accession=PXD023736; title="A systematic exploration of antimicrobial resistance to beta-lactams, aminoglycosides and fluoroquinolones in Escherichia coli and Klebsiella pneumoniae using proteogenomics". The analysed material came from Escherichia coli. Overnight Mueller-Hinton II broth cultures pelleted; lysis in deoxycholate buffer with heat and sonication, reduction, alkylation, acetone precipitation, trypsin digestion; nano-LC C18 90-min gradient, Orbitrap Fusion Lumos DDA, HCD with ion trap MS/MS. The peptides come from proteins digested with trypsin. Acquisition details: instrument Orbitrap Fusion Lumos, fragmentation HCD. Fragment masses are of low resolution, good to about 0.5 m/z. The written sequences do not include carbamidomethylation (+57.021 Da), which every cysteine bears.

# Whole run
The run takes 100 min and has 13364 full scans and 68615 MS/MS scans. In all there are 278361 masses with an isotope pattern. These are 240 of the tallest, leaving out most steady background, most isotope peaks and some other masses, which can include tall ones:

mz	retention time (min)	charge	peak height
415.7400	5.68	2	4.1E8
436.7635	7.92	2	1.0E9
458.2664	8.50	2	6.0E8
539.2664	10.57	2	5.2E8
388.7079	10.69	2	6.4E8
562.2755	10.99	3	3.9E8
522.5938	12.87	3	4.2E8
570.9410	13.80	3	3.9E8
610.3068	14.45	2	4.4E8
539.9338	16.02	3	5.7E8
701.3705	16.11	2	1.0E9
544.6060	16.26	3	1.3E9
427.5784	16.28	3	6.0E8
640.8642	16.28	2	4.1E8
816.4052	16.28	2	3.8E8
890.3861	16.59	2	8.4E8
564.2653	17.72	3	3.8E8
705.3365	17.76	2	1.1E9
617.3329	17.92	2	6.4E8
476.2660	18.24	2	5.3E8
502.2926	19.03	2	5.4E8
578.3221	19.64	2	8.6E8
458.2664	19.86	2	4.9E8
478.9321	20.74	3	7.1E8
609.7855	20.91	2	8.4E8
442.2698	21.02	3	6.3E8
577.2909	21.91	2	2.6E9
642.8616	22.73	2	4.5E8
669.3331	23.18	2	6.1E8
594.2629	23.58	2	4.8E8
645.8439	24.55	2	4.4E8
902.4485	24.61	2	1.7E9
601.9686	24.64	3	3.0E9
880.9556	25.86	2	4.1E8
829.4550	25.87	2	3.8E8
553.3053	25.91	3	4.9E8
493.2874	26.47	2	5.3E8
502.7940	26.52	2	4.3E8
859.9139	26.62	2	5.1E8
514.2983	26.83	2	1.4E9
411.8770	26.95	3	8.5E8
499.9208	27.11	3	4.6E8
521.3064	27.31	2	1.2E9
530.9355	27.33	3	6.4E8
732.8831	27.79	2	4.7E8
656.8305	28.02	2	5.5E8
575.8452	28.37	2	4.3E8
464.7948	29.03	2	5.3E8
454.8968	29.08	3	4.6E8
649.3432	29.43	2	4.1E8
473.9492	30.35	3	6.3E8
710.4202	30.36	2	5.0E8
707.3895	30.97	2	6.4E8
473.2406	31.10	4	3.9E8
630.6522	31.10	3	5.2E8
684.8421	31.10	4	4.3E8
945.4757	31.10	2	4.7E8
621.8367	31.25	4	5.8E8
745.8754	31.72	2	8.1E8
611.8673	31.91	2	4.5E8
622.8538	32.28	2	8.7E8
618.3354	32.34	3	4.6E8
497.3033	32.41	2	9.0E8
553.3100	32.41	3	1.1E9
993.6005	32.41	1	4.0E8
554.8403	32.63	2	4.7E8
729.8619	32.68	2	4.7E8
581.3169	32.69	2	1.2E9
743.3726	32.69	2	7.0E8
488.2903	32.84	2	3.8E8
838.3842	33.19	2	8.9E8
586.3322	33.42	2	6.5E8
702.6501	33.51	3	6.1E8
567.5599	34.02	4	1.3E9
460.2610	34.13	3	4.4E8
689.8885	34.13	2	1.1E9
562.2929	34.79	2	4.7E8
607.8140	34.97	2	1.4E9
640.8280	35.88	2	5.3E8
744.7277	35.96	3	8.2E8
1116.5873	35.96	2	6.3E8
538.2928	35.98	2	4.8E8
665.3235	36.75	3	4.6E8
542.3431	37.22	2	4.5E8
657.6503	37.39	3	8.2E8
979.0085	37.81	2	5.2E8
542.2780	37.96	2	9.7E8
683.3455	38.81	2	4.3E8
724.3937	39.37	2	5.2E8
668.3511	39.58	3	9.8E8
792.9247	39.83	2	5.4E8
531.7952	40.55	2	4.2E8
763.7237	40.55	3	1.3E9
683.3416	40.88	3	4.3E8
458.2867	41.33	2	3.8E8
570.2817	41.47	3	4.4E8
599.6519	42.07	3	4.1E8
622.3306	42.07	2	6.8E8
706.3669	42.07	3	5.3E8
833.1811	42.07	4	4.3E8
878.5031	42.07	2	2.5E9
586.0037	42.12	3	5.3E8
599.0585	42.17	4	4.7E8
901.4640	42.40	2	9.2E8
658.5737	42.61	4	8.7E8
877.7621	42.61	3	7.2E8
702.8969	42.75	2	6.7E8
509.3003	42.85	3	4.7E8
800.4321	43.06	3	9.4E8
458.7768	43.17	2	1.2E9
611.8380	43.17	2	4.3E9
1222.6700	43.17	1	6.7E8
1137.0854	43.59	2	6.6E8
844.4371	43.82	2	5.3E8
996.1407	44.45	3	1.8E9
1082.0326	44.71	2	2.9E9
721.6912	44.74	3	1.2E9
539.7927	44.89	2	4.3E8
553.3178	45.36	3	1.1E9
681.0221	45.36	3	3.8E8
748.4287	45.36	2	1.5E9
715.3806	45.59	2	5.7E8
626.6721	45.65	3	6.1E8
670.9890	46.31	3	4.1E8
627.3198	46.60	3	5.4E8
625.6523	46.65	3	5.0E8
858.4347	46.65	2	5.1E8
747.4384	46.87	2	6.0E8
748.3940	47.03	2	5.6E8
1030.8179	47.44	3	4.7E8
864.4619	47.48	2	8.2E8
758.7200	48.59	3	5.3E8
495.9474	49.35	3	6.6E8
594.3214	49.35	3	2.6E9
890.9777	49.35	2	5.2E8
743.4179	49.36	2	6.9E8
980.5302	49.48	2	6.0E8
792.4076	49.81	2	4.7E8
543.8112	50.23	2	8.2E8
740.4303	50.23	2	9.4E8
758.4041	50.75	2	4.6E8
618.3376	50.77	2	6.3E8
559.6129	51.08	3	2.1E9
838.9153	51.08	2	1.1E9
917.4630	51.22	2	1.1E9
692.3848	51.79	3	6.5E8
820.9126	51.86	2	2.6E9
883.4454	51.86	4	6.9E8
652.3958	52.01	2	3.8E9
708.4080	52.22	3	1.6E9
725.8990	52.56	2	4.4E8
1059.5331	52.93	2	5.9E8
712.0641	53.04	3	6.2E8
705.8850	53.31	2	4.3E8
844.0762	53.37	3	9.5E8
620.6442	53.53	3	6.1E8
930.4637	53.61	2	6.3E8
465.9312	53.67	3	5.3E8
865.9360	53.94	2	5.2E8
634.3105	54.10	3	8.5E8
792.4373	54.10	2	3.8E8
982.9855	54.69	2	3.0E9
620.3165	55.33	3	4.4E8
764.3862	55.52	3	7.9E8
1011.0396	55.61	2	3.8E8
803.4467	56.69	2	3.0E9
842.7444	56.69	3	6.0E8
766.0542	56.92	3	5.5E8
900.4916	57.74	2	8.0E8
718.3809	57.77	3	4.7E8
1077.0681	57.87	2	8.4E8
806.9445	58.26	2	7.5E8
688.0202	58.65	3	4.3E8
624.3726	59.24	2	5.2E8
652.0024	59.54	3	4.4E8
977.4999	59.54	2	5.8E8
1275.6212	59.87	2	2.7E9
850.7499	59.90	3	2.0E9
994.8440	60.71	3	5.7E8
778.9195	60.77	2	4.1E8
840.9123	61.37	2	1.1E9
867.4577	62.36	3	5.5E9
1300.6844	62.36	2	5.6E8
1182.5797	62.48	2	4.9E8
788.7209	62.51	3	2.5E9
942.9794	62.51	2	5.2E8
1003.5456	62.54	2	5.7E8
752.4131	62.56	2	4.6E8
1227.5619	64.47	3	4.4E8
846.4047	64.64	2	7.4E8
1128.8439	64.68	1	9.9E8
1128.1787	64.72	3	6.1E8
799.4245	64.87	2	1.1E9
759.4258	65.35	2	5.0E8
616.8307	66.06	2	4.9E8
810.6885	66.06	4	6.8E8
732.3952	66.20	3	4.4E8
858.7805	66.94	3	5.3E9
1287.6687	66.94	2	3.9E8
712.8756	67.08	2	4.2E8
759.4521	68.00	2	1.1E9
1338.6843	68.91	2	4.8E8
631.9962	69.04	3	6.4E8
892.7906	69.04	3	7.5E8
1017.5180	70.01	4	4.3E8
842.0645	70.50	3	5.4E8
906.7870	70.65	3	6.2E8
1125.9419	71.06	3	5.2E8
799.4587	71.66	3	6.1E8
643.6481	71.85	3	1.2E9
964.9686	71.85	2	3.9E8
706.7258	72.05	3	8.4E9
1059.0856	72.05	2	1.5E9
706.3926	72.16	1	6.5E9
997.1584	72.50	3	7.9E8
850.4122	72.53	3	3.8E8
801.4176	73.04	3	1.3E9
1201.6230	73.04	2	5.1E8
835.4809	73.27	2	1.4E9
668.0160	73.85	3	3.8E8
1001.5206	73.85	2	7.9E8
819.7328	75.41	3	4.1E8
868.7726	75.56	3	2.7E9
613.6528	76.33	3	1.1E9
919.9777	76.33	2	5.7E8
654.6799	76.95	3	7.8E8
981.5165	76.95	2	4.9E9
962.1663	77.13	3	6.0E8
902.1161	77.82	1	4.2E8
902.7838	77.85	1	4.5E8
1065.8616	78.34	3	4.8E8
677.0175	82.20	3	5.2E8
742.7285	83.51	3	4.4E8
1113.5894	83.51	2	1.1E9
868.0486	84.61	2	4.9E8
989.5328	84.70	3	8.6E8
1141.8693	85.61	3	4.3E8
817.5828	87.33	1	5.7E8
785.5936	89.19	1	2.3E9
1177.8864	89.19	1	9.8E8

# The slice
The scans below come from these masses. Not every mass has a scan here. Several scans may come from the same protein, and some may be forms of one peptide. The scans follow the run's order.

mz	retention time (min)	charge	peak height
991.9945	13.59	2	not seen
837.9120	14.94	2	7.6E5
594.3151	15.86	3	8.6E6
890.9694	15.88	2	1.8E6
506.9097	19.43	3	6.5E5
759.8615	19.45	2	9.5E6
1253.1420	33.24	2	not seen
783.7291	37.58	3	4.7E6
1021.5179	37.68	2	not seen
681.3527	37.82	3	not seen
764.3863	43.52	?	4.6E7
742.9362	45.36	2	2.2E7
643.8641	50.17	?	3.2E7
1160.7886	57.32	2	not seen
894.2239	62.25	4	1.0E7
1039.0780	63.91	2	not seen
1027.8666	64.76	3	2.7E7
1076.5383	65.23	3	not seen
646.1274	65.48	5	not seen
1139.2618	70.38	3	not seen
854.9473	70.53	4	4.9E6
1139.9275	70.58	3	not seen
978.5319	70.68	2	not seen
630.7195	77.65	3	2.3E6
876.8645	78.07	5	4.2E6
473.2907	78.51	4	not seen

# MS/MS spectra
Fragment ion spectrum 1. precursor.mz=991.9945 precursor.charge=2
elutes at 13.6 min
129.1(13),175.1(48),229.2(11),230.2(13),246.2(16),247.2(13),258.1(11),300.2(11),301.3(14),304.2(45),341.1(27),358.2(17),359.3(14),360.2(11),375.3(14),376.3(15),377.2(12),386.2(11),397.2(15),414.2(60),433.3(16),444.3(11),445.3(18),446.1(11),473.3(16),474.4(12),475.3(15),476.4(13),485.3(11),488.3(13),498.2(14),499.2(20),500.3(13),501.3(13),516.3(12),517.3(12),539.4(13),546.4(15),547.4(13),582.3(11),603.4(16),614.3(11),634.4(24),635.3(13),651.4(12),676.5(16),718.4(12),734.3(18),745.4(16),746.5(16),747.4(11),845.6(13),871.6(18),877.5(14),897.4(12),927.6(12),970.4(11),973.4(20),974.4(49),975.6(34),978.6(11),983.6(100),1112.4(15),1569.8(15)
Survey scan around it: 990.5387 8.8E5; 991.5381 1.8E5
Best match: RAADSCHVSQPTLSGQIR
Posterior probability: 90%
Source protein: Hydrogen peroxide-inducible genes activator (oxyR, P0ACQ6)
Explained peaks: 414.2 (b4), 175.1 (y1), 871.6 (y8), 473.3 (y4), 1569.8 (y14), 397.2 (b4-NH3), 1112.4 (b10), 501.3 (b5), 129.1 (a1), 897.4 (b8), 386.2 (a4)

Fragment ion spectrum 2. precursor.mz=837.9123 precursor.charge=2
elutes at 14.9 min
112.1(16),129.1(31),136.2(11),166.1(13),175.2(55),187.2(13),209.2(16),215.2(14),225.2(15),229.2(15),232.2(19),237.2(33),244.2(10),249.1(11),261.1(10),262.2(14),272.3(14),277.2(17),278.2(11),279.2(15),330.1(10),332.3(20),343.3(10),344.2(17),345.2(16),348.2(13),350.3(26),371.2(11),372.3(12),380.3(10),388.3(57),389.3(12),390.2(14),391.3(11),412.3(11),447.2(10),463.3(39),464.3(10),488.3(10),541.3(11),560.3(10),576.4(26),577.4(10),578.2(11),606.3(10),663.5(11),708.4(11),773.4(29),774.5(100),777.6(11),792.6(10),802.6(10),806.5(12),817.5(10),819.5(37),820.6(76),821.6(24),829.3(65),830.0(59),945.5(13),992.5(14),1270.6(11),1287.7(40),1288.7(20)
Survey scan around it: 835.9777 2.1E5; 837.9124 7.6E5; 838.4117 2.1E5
Best match: RIAAGCGMQVQDVNR
Posterior probability: 90%
Source protein: Signal recognition particle protein (ffh, P0AGD9)
Explained peaks: 829.3 (precursor-H2O 2+), 388.3 (y3), 175.2 (y1), 1287.7 (b12), 129.1 (a1), 1288.7 (b12 isotope), 272.3 (y2-NH3), 945.5 (b9), 389.3 (y3 isotope), 1270.6 (b12-NH3), 412.3 (b4), 371.2 (y3-NH3), 817.5 (b8)

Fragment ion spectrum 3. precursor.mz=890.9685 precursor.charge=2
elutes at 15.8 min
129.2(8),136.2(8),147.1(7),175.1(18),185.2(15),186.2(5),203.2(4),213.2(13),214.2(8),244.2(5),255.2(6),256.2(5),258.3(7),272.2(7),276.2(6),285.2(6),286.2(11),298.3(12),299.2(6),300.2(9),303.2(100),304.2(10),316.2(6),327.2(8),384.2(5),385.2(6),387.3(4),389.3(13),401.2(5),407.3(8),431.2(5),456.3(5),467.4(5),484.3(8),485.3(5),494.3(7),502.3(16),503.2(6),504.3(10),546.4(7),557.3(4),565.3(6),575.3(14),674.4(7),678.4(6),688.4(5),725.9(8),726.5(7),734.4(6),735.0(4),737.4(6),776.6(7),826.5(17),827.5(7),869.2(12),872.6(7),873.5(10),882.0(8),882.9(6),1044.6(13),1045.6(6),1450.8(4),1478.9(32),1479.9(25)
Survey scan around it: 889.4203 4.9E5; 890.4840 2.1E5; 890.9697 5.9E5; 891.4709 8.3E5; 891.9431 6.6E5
Best match: LVTPGIRPQGSEAGDQR
Posterior probability: 90%
Source protein: Orotidine 5'-phosphate decarboxylase (pyrF, P58640)
Explained peaks: 303.2 (y2), 1478.9 (b15), 1479.9 (b15 isotope), 175.1 (y1), 185.2 (a2), 1044.6 (y10), 213.2 (b2), 286.2 (a3 or y2-NH3), 882.0 (precursor-H2O 2+), 546.4 (y5), 734.4 (y14 2+), 737.4 (b7), 285.2 (y2-H2O), 1045.6 (y10 isotope)

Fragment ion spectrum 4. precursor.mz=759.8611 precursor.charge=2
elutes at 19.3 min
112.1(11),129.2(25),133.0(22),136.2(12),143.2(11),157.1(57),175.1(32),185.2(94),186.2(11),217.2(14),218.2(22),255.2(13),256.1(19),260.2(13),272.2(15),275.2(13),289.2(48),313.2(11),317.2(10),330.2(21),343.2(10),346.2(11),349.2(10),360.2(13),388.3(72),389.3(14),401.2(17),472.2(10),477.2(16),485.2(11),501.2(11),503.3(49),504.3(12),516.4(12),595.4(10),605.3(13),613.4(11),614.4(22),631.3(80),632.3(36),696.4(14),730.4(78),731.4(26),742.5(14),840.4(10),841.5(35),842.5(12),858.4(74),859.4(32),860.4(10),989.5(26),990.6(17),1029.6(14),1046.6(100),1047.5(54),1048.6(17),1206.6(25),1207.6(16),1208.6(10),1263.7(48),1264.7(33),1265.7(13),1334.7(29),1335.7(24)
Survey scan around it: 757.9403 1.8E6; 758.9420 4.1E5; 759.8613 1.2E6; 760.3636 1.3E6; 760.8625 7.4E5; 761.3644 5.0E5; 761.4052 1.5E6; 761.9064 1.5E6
Relative to scan 2, the neutral mass is about 156.10 Da lighter. Recurring here: scan 2's y1 and y3. Shifted by that mass: scan 2's b4 to 256.1 (b3 here).
Best match: IAAGCGMQVQDVNR
Posterior probability: 99%
Source protein: Signal recognition particle protein (ffh, P0AGD9)
Explained peaks: 1046.6 (y9), 185.2 (b2), 631.3 (y5), 730.4 (y6), 858.4 (y7), 388.3 (y3), 157.1 (a2 or y1-H2O), 1047.5 (y9 isotope), 503.3 (y4), 1263.7 (y11), 289.2 (y2), 632.3 (y5 isotope), 841.5 (y7-NH3), 1264.7 (y11 isotope), 859.4 (y7 isotope), 175.1 (y1), 1334.7 (y12), 731.4 (y6 isotope), 989.5 (y8), 1206.6 (y10), 1335.7 (y12 isotope), 614.4 (y5-NH3), 256.1 (b3), 990.6 (y8 isotope), 1207.6 (y10 isotope), 272.2 (y2-NH3), 389.3 (y3 isotope), 504.3 (y4 isotope), 842.5 (y7-NH3 isotope), 613.4 (y5-H2O), 313.2 (b4), 485.2 (y4-H2O), 840.4 (y7-H2O)

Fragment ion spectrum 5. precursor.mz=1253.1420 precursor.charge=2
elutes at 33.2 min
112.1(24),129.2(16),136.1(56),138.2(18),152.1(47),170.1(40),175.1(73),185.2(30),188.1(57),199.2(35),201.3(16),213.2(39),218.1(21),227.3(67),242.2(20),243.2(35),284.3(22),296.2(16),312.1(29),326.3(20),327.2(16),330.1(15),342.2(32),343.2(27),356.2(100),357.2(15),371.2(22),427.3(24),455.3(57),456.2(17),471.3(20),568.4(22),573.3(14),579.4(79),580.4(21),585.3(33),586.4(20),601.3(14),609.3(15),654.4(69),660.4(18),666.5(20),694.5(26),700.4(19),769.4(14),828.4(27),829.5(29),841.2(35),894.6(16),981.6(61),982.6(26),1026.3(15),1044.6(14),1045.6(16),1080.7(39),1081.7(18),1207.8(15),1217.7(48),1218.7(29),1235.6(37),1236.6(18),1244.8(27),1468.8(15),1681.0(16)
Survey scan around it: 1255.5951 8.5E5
Best match: ILEVLQEPDNHHVSAEDLYKR
Posterior probability: 99%
Source protein: Ferric uptake regulation protein (fur, P0A9B1)
Explained peaks: 356.2 (b3), 579.4 (y4), 175.1 (y1), 227.3 (b2), 981.6 (y8), 455.3 (b4), 136.1 (Imm-Y), 1217.7 (y10), 1080.7 (y9), 199.2 (a2), 841.2 (y14 2+), 1218.7 (y10 isotope), 694.5 (y5), 982.6 (y8 isotope), 427.3 (a4), 568.4 (b5), 580.4 (y4 isotope), 1081.7 (y9 isotope), 456.2 (b4 isotope), 1681.0 (y14), 894.6 (y7 or a8), 1468.8 (y12), 609.3 (y10 2+), 357.2 (b3 isotope), 1026.3 (y17 2+)

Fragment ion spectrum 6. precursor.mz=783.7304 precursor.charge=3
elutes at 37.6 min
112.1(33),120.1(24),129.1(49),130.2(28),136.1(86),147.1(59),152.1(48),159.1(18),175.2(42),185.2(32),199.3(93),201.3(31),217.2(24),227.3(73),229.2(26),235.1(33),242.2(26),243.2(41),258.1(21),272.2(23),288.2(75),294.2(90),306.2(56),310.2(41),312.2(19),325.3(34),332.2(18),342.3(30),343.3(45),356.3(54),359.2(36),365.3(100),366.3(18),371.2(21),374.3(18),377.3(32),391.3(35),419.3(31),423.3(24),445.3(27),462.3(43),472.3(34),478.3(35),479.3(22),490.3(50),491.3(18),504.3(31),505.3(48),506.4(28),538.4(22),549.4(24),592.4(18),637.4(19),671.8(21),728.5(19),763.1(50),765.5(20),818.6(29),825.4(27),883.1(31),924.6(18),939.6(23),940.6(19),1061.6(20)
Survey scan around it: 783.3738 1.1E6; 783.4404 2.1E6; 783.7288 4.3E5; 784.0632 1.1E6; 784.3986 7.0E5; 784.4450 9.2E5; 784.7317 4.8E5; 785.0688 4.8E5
Against scan 5, this peptide measures about 156.10 Da lighter. Recurring here: that scan's b2 and b3. Moved by the same mass: that scan's y4 to 423.3 (y3 here), y5 to 538.4 (y4 here), y9 to 924.6 (y8 here), y10 to 1061.6 (y9 here).
Best match: ILEVLQEPDNHHVSAEDLYK
Posterior probability: 99%
Source protein: Ferric uptake regulation protein (fur, P0A9B1)
Explained peaks: 199.3 (a2), 136.1 (Imm-Y), 227.3 (b2), 147.1 (y1), 356.3 (b3), 763.1 (y13 2+ or b13 2+), 129.1 (y1-H2O), 310.2 (y2), 818.6 (y14-H2O 2+), 825.4 (y7 or b7), 423.3 (y3), 538.4 (y4), 1061.6 (y9), 924.6 (y8)

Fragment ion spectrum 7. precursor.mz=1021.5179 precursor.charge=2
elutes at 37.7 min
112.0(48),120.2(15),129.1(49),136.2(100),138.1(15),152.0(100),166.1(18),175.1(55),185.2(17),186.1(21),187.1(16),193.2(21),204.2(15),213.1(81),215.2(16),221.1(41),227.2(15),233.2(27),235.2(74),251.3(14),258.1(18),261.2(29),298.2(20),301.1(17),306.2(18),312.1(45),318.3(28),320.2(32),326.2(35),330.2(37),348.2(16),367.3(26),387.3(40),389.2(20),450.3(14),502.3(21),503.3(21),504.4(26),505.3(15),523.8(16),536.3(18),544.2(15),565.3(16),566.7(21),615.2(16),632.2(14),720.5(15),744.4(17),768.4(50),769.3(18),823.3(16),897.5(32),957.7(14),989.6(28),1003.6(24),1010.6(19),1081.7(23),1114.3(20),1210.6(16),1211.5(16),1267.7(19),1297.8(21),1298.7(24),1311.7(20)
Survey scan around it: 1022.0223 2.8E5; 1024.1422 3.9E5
Best match: FLGVGEKTEALEPFHPDR
Posterior probability: 99%
Source protein: Signal recognition particle protein (ffh, P0AGD9)
Explained peaks: 175.1 (y1), 768.4 (y6), 387.3 (y3), 897.5 (y7), 261.2 (b2), 318.3 (b3), 233.2 (a2), 1081.7 (y9), 389.2 (a4), 1311.7 (y11), 1010.6 (y8), 769.3 (y6 isotope), 1210.6 (y10), 720.5 (y12 2+)

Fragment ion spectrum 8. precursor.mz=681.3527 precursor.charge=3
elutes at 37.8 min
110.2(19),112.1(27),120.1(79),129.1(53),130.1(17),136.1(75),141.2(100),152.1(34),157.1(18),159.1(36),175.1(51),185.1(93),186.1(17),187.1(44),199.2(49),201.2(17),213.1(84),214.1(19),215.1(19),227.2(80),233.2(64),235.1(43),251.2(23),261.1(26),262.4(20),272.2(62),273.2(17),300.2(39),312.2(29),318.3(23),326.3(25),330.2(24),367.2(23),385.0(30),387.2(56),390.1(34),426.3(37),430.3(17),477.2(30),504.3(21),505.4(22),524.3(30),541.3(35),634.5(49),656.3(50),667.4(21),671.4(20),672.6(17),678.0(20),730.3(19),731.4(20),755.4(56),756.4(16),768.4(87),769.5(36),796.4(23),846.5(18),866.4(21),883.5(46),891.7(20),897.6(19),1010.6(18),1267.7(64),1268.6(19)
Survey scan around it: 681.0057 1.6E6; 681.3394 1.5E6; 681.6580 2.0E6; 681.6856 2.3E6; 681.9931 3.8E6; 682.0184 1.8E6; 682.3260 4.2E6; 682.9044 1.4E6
Same neutral mass as scan 7, at another charge and at about the same time. The peaks in common include scan 7's b2, b3, y1, y3, y6, y7 and y8.
Best match: FLGVGEKTEALEPFHPDR
Posterior probability: 99%
Source protein: Signal recognition particle protein (ffh, P0AGD9)
Explained peaks: 768.4 (y6), 120.1 (Imm-F), 233.2 (a2), 387.2 (y3), 175.1 (y1), 656.3 (y11 2+), 300.2 (b3-H2O), 769.5 (y6 isotope), 541.3 (y9 2+), 385.0 (y6 2+), 524.3 (y4), 261.1 (b2), 318.3 (b3), 731.4 (b7), 891.7 (y16 2+), 671.4 (y5), 110.2 (Imm-H), 897.6 (y7), 1010.6 (y8), 157.1 (y1-H2O)

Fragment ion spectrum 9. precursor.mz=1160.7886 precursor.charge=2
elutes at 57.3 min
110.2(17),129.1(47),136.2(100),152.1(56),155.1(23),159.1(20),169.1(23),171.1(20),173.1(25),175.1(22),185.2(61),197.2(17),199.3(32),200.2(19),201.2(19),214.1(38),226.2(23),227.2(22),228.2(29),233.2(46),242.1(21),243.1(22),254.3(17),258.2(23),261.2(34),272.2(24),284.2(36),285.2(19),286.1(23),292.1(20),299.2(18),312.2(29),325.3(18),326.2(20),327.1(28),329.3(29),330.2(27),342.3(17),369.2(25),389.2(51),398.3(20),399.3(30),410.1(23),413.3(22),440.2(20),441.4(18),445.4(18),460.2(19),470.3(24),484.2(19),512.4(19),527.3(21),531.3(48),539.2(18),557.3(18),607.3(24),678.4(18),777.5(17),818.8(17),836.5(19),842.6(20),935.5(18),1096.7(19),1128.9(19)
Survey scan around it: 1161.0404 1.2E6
Best match: no confident match

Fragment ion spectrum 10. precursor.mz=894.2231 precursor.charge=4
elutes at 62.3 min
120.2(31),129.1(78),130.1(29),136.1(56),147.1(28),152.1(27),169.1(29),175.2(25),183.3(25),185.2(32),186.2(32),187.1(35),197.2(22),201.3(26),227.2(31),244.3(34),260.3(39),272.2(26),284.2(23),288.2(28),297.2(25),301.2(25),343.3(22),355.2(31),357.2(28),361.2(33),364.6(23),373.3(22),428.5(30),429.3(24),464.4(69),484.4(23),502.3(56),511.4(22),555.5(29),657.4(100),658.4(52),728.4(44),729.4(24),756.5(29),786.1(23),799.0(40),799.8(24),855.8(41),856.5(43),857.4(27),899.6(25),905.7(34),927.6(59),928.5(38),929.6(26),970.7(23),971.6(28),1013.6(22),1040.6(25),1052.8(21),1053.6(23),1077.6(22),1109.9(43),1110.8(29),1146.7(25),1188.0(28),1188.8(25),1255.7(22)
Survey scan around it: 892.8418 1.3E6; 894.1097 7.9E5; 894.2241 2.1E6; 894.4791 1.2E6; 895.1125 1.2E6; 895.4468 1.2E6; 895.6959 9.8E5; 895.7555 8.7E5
Best match: RIMTPEQALSAGVDYMVIGRPVTQSVDPAQTLK as its M+2 isotope
Posterior probability: 85%
Also possible: something unlisted (prob. 15%)
Explained peaks: 657.4 (y6), 129.1 (a1 or y1-H2O), 464.4 (b8 2+), 927.6 (b8), 502.3 (b4), 136.1 (Imm-Y), 658.4 (y6 isotope), 728.4 (b6), 1109.9 (y20 2+), 856.5 (b7), 855.8 (y16 2+), 799.0 (y15 2+), 260.3 (y2), 928.5 (b8 isotope), 361.2 (y3), 147.1 (y1), 1188.0 (y22 2+), 857.4 (b7 isotope), 201.3 (b3 2+), 1040.6 (b9), 899.6 (a8), 729.4 (b6 isotope), 970.7 (y18 2+), 484.4 (b4-H2O), 1255.7 (b12), 373.3 (a3), 343.3 (y3-H2O)

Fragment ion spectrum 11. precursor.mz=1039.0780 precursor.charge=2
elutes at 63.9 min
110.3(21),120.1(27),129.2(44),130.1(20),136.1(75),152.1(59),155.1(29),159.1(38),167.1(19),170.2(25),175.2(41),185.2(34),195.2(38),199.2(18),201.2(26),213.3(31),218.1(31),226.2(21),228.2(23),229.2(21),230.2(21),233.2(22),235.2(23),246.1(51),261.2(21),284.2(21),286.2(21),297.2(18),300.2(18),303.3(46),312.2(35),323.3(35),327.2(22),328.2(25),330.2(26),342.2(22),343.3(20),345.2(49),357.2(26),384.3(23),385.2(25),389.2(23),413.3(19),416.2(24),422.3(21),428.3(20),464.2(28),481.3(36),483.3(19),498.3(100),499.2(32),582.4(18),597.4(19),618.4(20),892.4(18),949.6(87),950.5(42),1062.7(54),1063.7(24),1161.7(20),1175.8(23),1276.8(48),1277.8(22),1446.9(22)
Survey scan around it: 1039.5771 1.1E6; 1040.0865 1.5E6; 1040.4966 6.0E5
Best match: NMVAAGSGITLLPALAVPPER
Posterior probability: 99%
Source protein: Hydrogen peroxide-inducible genes activator (oxyR, P0ACQ6)
Explained peaks: 498.3 (y4), 949.6 (y9), 1062.7 (y10), 246.1 (b2), 345.2 (b3), 1276.8 (y12), 950.5 (y9 isotope), 175.2 (y1), 481.3 (y4-NH3), 499.2 (y4 isotope), 218.1 (a2), 328.2 (b3-NH3), 416.2 (b4), 1063.7 (y10 isotope), 228.2 (b2-H2O), 384.3 (y3-NH3), 1175.8 (y11), 1446.9 (y14), 1277.8 (y12 isotope), 327.2 (b3-H2O), 286.2 (y2-H2O), 597.4 (y5)

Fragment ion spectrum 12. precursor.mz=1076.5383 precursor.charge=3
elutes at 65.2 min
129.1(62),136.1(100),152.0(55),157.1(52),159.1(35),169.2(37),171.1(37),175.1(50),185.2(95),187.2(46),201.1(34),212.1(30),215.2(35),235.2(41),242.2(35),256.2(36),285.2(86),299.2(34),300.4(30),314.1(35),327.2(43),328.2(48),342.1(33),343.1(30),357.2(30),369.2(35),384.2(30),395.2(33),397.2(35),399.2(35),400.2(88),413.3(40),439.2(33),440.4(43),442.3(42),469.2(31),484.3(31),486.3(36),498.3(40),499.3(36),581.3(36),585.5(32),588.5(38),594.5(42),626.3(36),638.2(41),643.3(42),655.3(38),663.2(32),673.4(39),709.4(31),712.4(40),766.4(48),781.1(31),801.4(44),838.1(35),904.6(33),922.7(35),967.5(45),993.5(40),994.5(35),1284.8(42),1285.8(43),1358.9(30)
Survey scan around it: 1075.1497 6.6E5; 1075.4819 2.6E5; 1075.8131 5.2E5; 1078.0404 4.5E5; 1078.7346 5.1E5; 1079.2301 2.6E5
Best match: FHDIPNTAAHAVAAAADLGVWMVNVHASGGAR as its M+1 isotope
Posterior probability: 65%
Also possible: FHDIPN[Deamidated]TAAHAVAAAADLGVWMVNVHASGGAR (prob. 20%); something unlisted (prob. 15%)
Source protein: Orotidine 5'-phosphate decarboxylase (pyrF, P58640)
Explained peaks for the leading candidate: 400.2 (b3), 285.2 (b2), 157.1 (y1-H2O), 175.1 (y1), 967.5 (b9 or y10), 1285.8 (y12 isotope), 1284.8 (y12), 413.3 (b7 2+), 673.4 (b13 2+), 588.5 (b11 2+), 655.3 (y7), 922.7 (b19 2+), 159.1 (Imm-W), 484.3 (b9 2+ or y10 2+)

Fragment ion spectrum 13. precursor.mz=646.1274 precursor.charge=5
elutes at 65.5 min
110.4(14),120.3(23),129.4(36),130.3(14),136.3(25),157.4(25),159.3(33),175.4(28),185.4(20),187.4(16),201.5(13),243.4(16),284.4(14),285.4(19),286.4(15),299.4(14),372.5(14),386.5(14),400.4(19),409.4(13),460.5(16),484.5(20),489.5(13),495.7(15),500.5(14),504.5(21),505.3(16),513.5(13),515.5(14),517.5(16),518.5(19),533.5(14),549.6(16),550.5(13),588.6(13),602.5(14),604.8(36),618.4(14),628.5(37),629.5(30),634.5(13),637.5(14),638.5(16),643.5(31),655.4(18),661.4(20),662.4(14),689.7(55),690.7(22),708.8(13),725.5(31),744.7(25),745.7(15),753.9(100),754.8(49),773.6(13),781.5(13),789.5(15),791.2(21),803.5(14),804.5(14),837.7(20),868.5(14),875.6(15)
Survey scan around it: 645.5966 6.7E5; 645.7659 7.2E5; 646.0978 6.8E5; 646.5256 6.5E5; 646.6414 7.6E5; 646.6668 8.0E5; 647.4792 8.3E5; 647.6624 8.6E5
Best match: FHDIPNTAAHAVAAAADLGVWMVNVHASGGAR
Posterior probability: 98%
Source protein: Orotidine 5'-phosphate decarboxylase (pyrF, P58640)
Explained peaks: 604.8 (y18 3+), 159.3 (Imm-W), 175.4 (y1), 744.7 (b15 2+), 157.4 (y1-H2O), 120.3 (Imm-F), 484.5 (b9 2+ or y10 2+), 837.7 (b17 2+), 518.5 (y6), 400.4 (b3), 285.4 (b2), 655.4 (y7), 637.5 (y7-H2O), 110.4 (Imm-H), 500.5 (y6-H2O), 513.5 (b4), 588.6 (b11 2+)

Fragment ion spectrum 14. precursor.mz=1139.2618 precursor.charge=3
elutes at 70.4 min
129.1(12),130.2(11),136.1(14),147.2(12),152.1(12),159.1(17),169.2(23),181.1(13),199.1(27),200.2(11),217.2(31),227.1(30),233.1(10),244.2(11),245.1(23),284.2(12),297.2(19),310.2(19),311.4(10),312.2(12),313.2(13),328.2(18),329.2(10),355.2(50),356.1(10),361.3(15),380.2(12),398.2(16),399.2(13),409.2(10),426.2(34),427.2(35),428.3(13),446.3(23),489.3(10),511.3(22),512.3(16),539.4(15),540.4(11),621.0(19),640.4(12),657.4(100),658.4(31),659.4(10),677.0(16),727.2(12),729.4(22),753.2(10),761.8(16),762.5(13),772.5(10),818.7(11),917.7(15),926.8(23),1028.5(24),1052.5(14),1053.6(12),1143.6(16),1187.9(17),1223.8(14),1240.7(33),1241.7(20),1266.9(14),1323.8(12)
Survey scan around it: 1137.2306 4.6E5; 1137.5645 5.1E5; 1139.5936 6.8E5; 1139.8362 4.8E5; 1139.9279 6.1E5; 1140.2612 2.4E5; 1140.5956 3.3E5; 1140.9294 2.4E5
Best match: IMTPEQALSAGVDYMVIGRPVTQSVDPAQTLK
Posterior probability: 85%
Also possible: something unlisted (prob. 15%)
Explained peaks: 657.4 (y6), 658.4 (y6 isotope), 217.2 (a2), 227.1 (b2-H2O), 245.1 (b2), 328.2 (b3-H2O), 1187.9 (y22 2+ or y11), 361.3 (y3), 1266.9 (y24 2+), 136.1 (Imm-Y), 129.1 (y1-H2O), 640.4 (y6-NH3), 147.2 (y1), 489.3 (y4), 772.5 (y7)

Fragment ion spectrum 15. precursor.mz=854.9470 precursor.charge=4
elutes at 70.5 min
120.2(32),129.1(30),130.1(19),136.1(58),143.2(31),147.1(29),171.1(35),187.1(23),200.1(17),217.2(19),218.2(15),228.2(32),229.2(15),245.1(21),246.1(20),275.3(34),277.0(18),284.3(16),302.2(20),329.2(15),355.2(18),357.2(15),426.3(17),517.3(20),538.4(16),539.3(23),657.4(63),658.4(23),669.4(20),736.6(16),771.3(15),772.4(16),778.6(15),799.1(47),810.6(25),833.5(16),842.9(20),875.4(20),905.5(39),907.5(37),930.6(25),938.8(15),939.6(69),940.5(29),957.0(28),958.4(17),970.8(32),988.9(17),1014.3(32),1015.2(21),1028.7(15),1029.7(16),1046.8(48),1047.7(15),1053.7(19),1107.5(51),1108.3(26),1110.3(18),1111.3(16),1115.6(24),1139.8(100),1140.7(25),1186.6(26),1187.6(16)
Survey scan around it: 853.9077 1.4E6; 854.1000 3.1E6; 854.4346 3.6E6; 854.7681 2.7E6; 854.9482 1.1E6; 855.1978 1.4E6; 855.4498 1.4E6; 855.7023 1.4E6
Best match: IMTPEQALSAGVDYMVIGRPVTQSVDPAQTLK as its M+1 isotope
Posterior probability: 75%
Also possible: IMTPEQALAAGVDYM[Oxidation]VIGR[Deamidated]PVTQSVDPAQTLK (prob. 10%); IM[Oxidation]TPEQALAAGVDYMVIGRPVTQSVDPAQTLK as its M+1 isotope (prob. 5%)
Explained peaks for the leading candidate: 657.4 (y6), 136.1 (Imm-Y), 799.1 (y15 2+), 905.5 (y17 2+), 970.8 (y18 2+), 129.1 (y1-H2O), 147.1 (y1), 658.4 (y6 isotope), 245.1 (b2), 217.2 (a2), 958.4 (y9), 772.4 (y7), 771.3 (b7)

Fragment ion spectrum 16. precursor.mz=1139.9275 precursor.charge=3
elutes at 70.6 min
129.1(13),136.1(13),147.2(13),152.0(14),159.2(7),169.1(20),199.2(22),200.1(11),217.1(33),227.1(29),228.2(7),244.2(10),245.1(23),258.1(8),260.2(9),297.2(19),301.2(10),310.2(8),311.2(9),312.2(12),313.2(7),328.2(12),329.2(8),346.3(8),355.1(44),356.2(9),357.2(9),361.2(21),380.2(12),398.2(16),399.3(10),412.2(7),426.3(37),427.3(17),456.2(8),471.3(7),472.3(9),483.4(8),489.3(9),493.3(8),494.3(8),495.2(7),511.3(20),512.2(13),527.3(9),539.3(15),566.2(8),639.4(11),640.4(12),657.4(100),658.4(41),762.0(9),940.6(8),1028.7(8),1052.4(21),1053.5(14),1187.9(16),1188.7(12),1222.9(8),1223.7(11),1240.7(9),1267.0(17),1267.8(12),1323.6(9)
Best match: IMTPEQALSAGVDYMVIGRPVTQSVDPAQTLK as its M+2 isotope
Posterior probability: 75%
Also possible: IMTPEQALAAGVDYM[Oxidation]VIGRPVTQSVDPAQTLK as its M+2 isotope (prob. 15%)
Explained peaks for the leading candidate: 657.4 (y6), 658.4 (y6 isotope), 426.3 (b4-NH3), 217.1 (a2), 227.1 (b2-H2O), 245.1 (b2), 361.2 (y3), 1267.0 (y24 2+), 1187.9 (y22 2+), 136.1 (Imm-Y), 147.2 (y1), 129.1 (y1-H2O), 328.2 (b3-H2O), 640.4 (y6-NH3), 639.4 (y6-H2O), 472.3 (y4-NH3), 260.2 (y2), 489.3 (y4), 1323.6 (y25 2+), 940.6 (y9-H2O), 346.3 (b3), 471.3 (y4-H2O)

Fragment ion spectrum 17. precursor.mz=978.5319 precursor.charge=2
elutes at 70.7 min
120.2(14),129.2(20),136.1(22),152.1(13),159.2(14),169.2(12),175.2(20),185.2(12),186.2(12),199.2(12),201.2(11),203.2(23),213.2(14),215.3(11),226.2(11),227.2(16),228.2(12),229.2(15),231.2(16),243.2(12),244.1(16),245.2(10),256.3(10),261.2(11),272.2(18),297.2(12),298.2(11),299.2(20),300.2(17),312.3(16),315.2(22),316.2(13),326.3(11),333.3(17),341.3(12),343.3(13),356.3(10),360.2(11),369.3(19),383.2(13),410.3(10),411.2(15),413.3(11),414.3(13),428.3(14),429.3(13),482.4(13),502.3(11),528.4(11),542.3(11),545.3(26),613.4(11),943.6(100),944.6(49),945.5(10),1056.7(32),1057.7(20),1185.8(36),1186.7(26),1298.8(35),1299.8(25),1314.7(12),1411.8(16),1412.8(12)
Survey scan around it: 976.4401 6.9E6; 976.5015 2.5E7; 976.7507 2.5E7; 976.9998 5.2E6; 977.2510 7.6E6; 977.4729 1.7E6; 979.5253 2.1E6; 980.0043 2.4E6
Best match: MVENALLEIPTGLIEASR
Posterior probability: 99%
Source protein: D-methionine transport system permease protein MetI (metI, Q8X800)
Explained peaks: 943.6 (y9), 944.6 (y9 isotope), 1185.8 (y11), 1298.8 (y12), 1056.7 (y10), 545.3 (b5), 1186.7 (y11 isotope), 1299.8 (y12 isotope), 203.2 (a2), 315.2 (y3-H2O), 1057.7 (y10 isotope), 175.2 (y1), 333.3 (y3), 1411.8 (y13), 231.2 (b2), 213.2 (b2-H2O), 1412.8 (y13 isotope), 528.4 (b5-NH3), 360.2 (b3)

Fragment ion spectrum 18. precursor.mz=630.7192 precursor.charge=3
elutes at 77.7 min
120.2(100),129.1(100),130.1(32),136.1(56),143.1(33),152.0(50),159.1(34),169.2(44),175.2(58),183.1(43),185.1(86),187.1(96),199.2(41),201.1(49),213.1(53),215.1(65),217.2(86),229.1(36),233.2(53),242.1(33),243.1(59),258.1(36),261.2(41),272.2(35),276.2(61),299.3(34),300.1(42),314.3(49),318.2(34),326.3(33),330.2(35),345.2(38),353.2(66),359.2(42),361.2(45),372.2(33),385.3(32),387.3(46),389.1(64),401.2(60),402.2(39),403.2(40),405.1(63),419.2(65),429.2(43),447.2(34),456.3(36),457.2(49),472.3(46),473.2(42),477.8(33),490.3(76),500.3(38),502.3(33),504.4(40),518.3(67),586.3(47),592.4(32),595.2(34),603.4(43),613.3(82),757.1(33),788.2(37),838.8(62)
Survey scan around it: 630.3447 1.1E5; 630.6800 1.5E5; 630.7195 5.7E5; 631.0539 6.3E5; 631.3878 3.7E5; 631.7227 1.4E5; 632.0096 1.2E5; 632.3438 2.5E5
Best match: VDTGGLALLLHLIDLAKK
Posterior probability: 60%
Also possible: something unlisted (prob. 40%)
Source protein: Intermembrane phospholipid transport system binding protein MlaB (mlaB, P64602), if the peptide is right
Explained peaks: 187.1 (a2), 215.1 (b2), 838.8 (y16 2+), 788.2 (y15 2+)

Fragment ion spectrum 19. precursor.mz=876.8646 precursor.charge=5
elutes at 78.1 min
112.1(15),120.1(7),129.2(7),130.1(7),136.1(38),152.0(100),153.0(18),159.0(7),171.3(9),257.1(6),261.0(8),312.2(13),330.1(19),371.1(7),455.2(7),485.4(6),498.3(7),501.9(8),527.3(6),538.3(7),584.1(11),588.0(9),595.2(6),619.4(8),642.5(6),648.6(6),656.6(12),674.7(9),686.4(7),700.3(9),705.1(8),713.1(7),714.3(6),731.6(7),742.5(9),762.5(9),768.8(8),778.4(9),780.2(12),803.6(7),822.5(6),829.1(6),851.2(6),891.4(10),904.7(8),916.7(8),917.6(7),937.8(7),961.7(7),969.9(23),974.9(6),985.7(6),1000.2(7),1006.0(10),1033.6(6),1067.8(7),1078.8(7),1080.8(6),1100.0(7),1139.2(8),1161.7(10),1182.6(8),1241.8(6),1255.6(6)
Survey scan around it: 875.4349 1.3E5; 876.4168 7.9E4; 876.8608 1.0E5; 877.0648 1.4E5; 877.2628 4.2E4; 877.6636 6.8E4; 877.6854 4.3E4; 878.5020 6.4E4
Best match: none found

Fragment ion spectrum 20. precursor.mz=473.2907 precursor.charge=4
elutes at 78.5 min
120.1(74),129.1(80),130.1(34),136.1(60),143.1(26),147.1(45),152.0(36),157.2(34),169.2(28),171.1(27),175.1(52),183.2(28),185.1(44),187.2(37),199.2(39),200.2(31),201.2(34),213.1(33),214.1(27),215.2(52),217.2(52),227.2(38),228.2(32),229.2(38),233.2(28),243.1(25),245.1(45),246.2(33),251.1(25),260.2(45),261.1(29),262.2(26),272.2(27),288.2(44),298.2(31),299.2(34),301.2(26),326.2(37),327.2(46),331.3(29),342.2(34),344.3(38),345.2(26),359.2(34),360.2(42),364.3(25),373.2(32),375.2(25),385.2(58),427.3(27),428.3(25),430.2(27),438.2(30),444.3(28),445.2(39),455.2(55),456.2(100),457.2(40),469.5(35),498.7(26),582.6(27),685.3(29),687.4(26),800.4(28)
Best match: VDTGGLALLLHLIDLAKK
Posterior probability: 90%
Source protein: Intermembrane phospholipid transport system binding protein MlaB (mlaB, P64602)
Explained peaks: 129.1 (y1-H2O), 215.2 (b2), 147.1 (y1), 288.2 (a3), 187.2 (a2), 373.2 (b4), 800.4 (y7), 430.2 (b5), 582.6 (y10 2+), 687.4 (y6)

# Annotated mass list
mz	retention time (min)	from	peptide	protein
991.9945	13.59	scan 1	RAADSCHVSQPTLSGQIR	oxyR
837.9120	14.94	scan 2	RIAAGCGMQVQDVNR	ffh
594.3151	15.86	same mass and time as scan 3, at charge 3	LVTPGIRPQGSEAGDQR	pyrF
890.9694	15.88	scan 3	LVTPGIRPQGSEAGDQR	pyrF
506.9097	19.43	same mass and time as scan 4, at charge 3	IAAGCGMQVQDVNR	ffh
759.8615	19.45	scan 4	IAAGCGMQVQDVNR	ffh
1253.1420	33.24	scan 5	ILEVLQEPDNHHVSAEDLYKR	fur
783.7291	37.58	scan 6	ILEVLQEPDNHHVSAEDLYK	fur
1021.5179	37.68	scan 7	FLGVGEKTEALEPFHPDR	ffh
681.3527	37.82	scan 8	FLGVGEKTEALEPFHPDR	ffh
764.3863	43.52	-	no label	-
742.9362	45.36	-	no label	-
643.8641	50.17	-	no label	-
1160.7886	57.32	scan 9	no label	-
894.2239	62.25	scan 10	RIMTPEQALSAGVDYMVIGRPVTQSVDPAQTLK as its M+2 isotope	-
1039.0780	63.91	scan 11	NMVAAGSGITLLPALAVPPER	oxyR
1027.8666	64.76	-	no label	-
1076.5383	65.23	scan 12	FHDIPNTAAHAVAAAADLGVWMVNVHASGGAR as its M+1 isotope (uncertain)	pyrF
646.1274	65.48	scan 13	FHDIPNTAAHAVAAAADLGVWMVNVHASGGAR	pyrF
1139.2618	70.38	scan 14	IMTPEQALSAGVDYMVIGRPVTQSVDPAQTLK	-
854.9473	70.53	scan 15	IMTPEQALSAGVDYMVIGRPVTQSVDPAQTLK as its M+1 isotope (uncertain)	-
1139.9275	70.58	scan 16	IMTPEQALSAGVDYMVIGRPVTQSVDPAQTLK as its M+2 isotope (uncertain)	-
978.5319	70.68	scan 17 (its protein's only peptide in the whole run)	MVENALLEIPTGLIEASR	metI (rests on one peptide)
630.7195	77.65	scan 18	VDTGGLALLLHLIDLAKK (uncertain)	mlaB, if the peptide is right
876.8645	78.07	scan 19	no label	-
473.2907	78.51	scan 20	VDTGGLALLLHLIDLAKK	mlaB

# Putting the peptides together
- Scans 1 and 11: 2 peptides of Hydrogen peroxide-inducible genes activator (oxyR, P0ACQ6). These scans cover residues 20-37 and 229-249 of its 305 residues.
- Scans 2, 4, 7 and 8: 3 peptides of Signal recognition particle protein (ffh, P0AGD9). These scans cover residues 272-289 and 401-415 of its 453 residues.
- Scans 3, 12 and 13: 2 peptides of Orotidine 5'-phosphate decarboxylase (pyrF, P58640). These scans cover residues 74-105 and 186-202 of its 245 residues.
- Scans 5 and 6: 2 peptides of Ferric uptake regulation protein (fur, P0A9B1). These scans cover residues 22-42 of its 148 residues.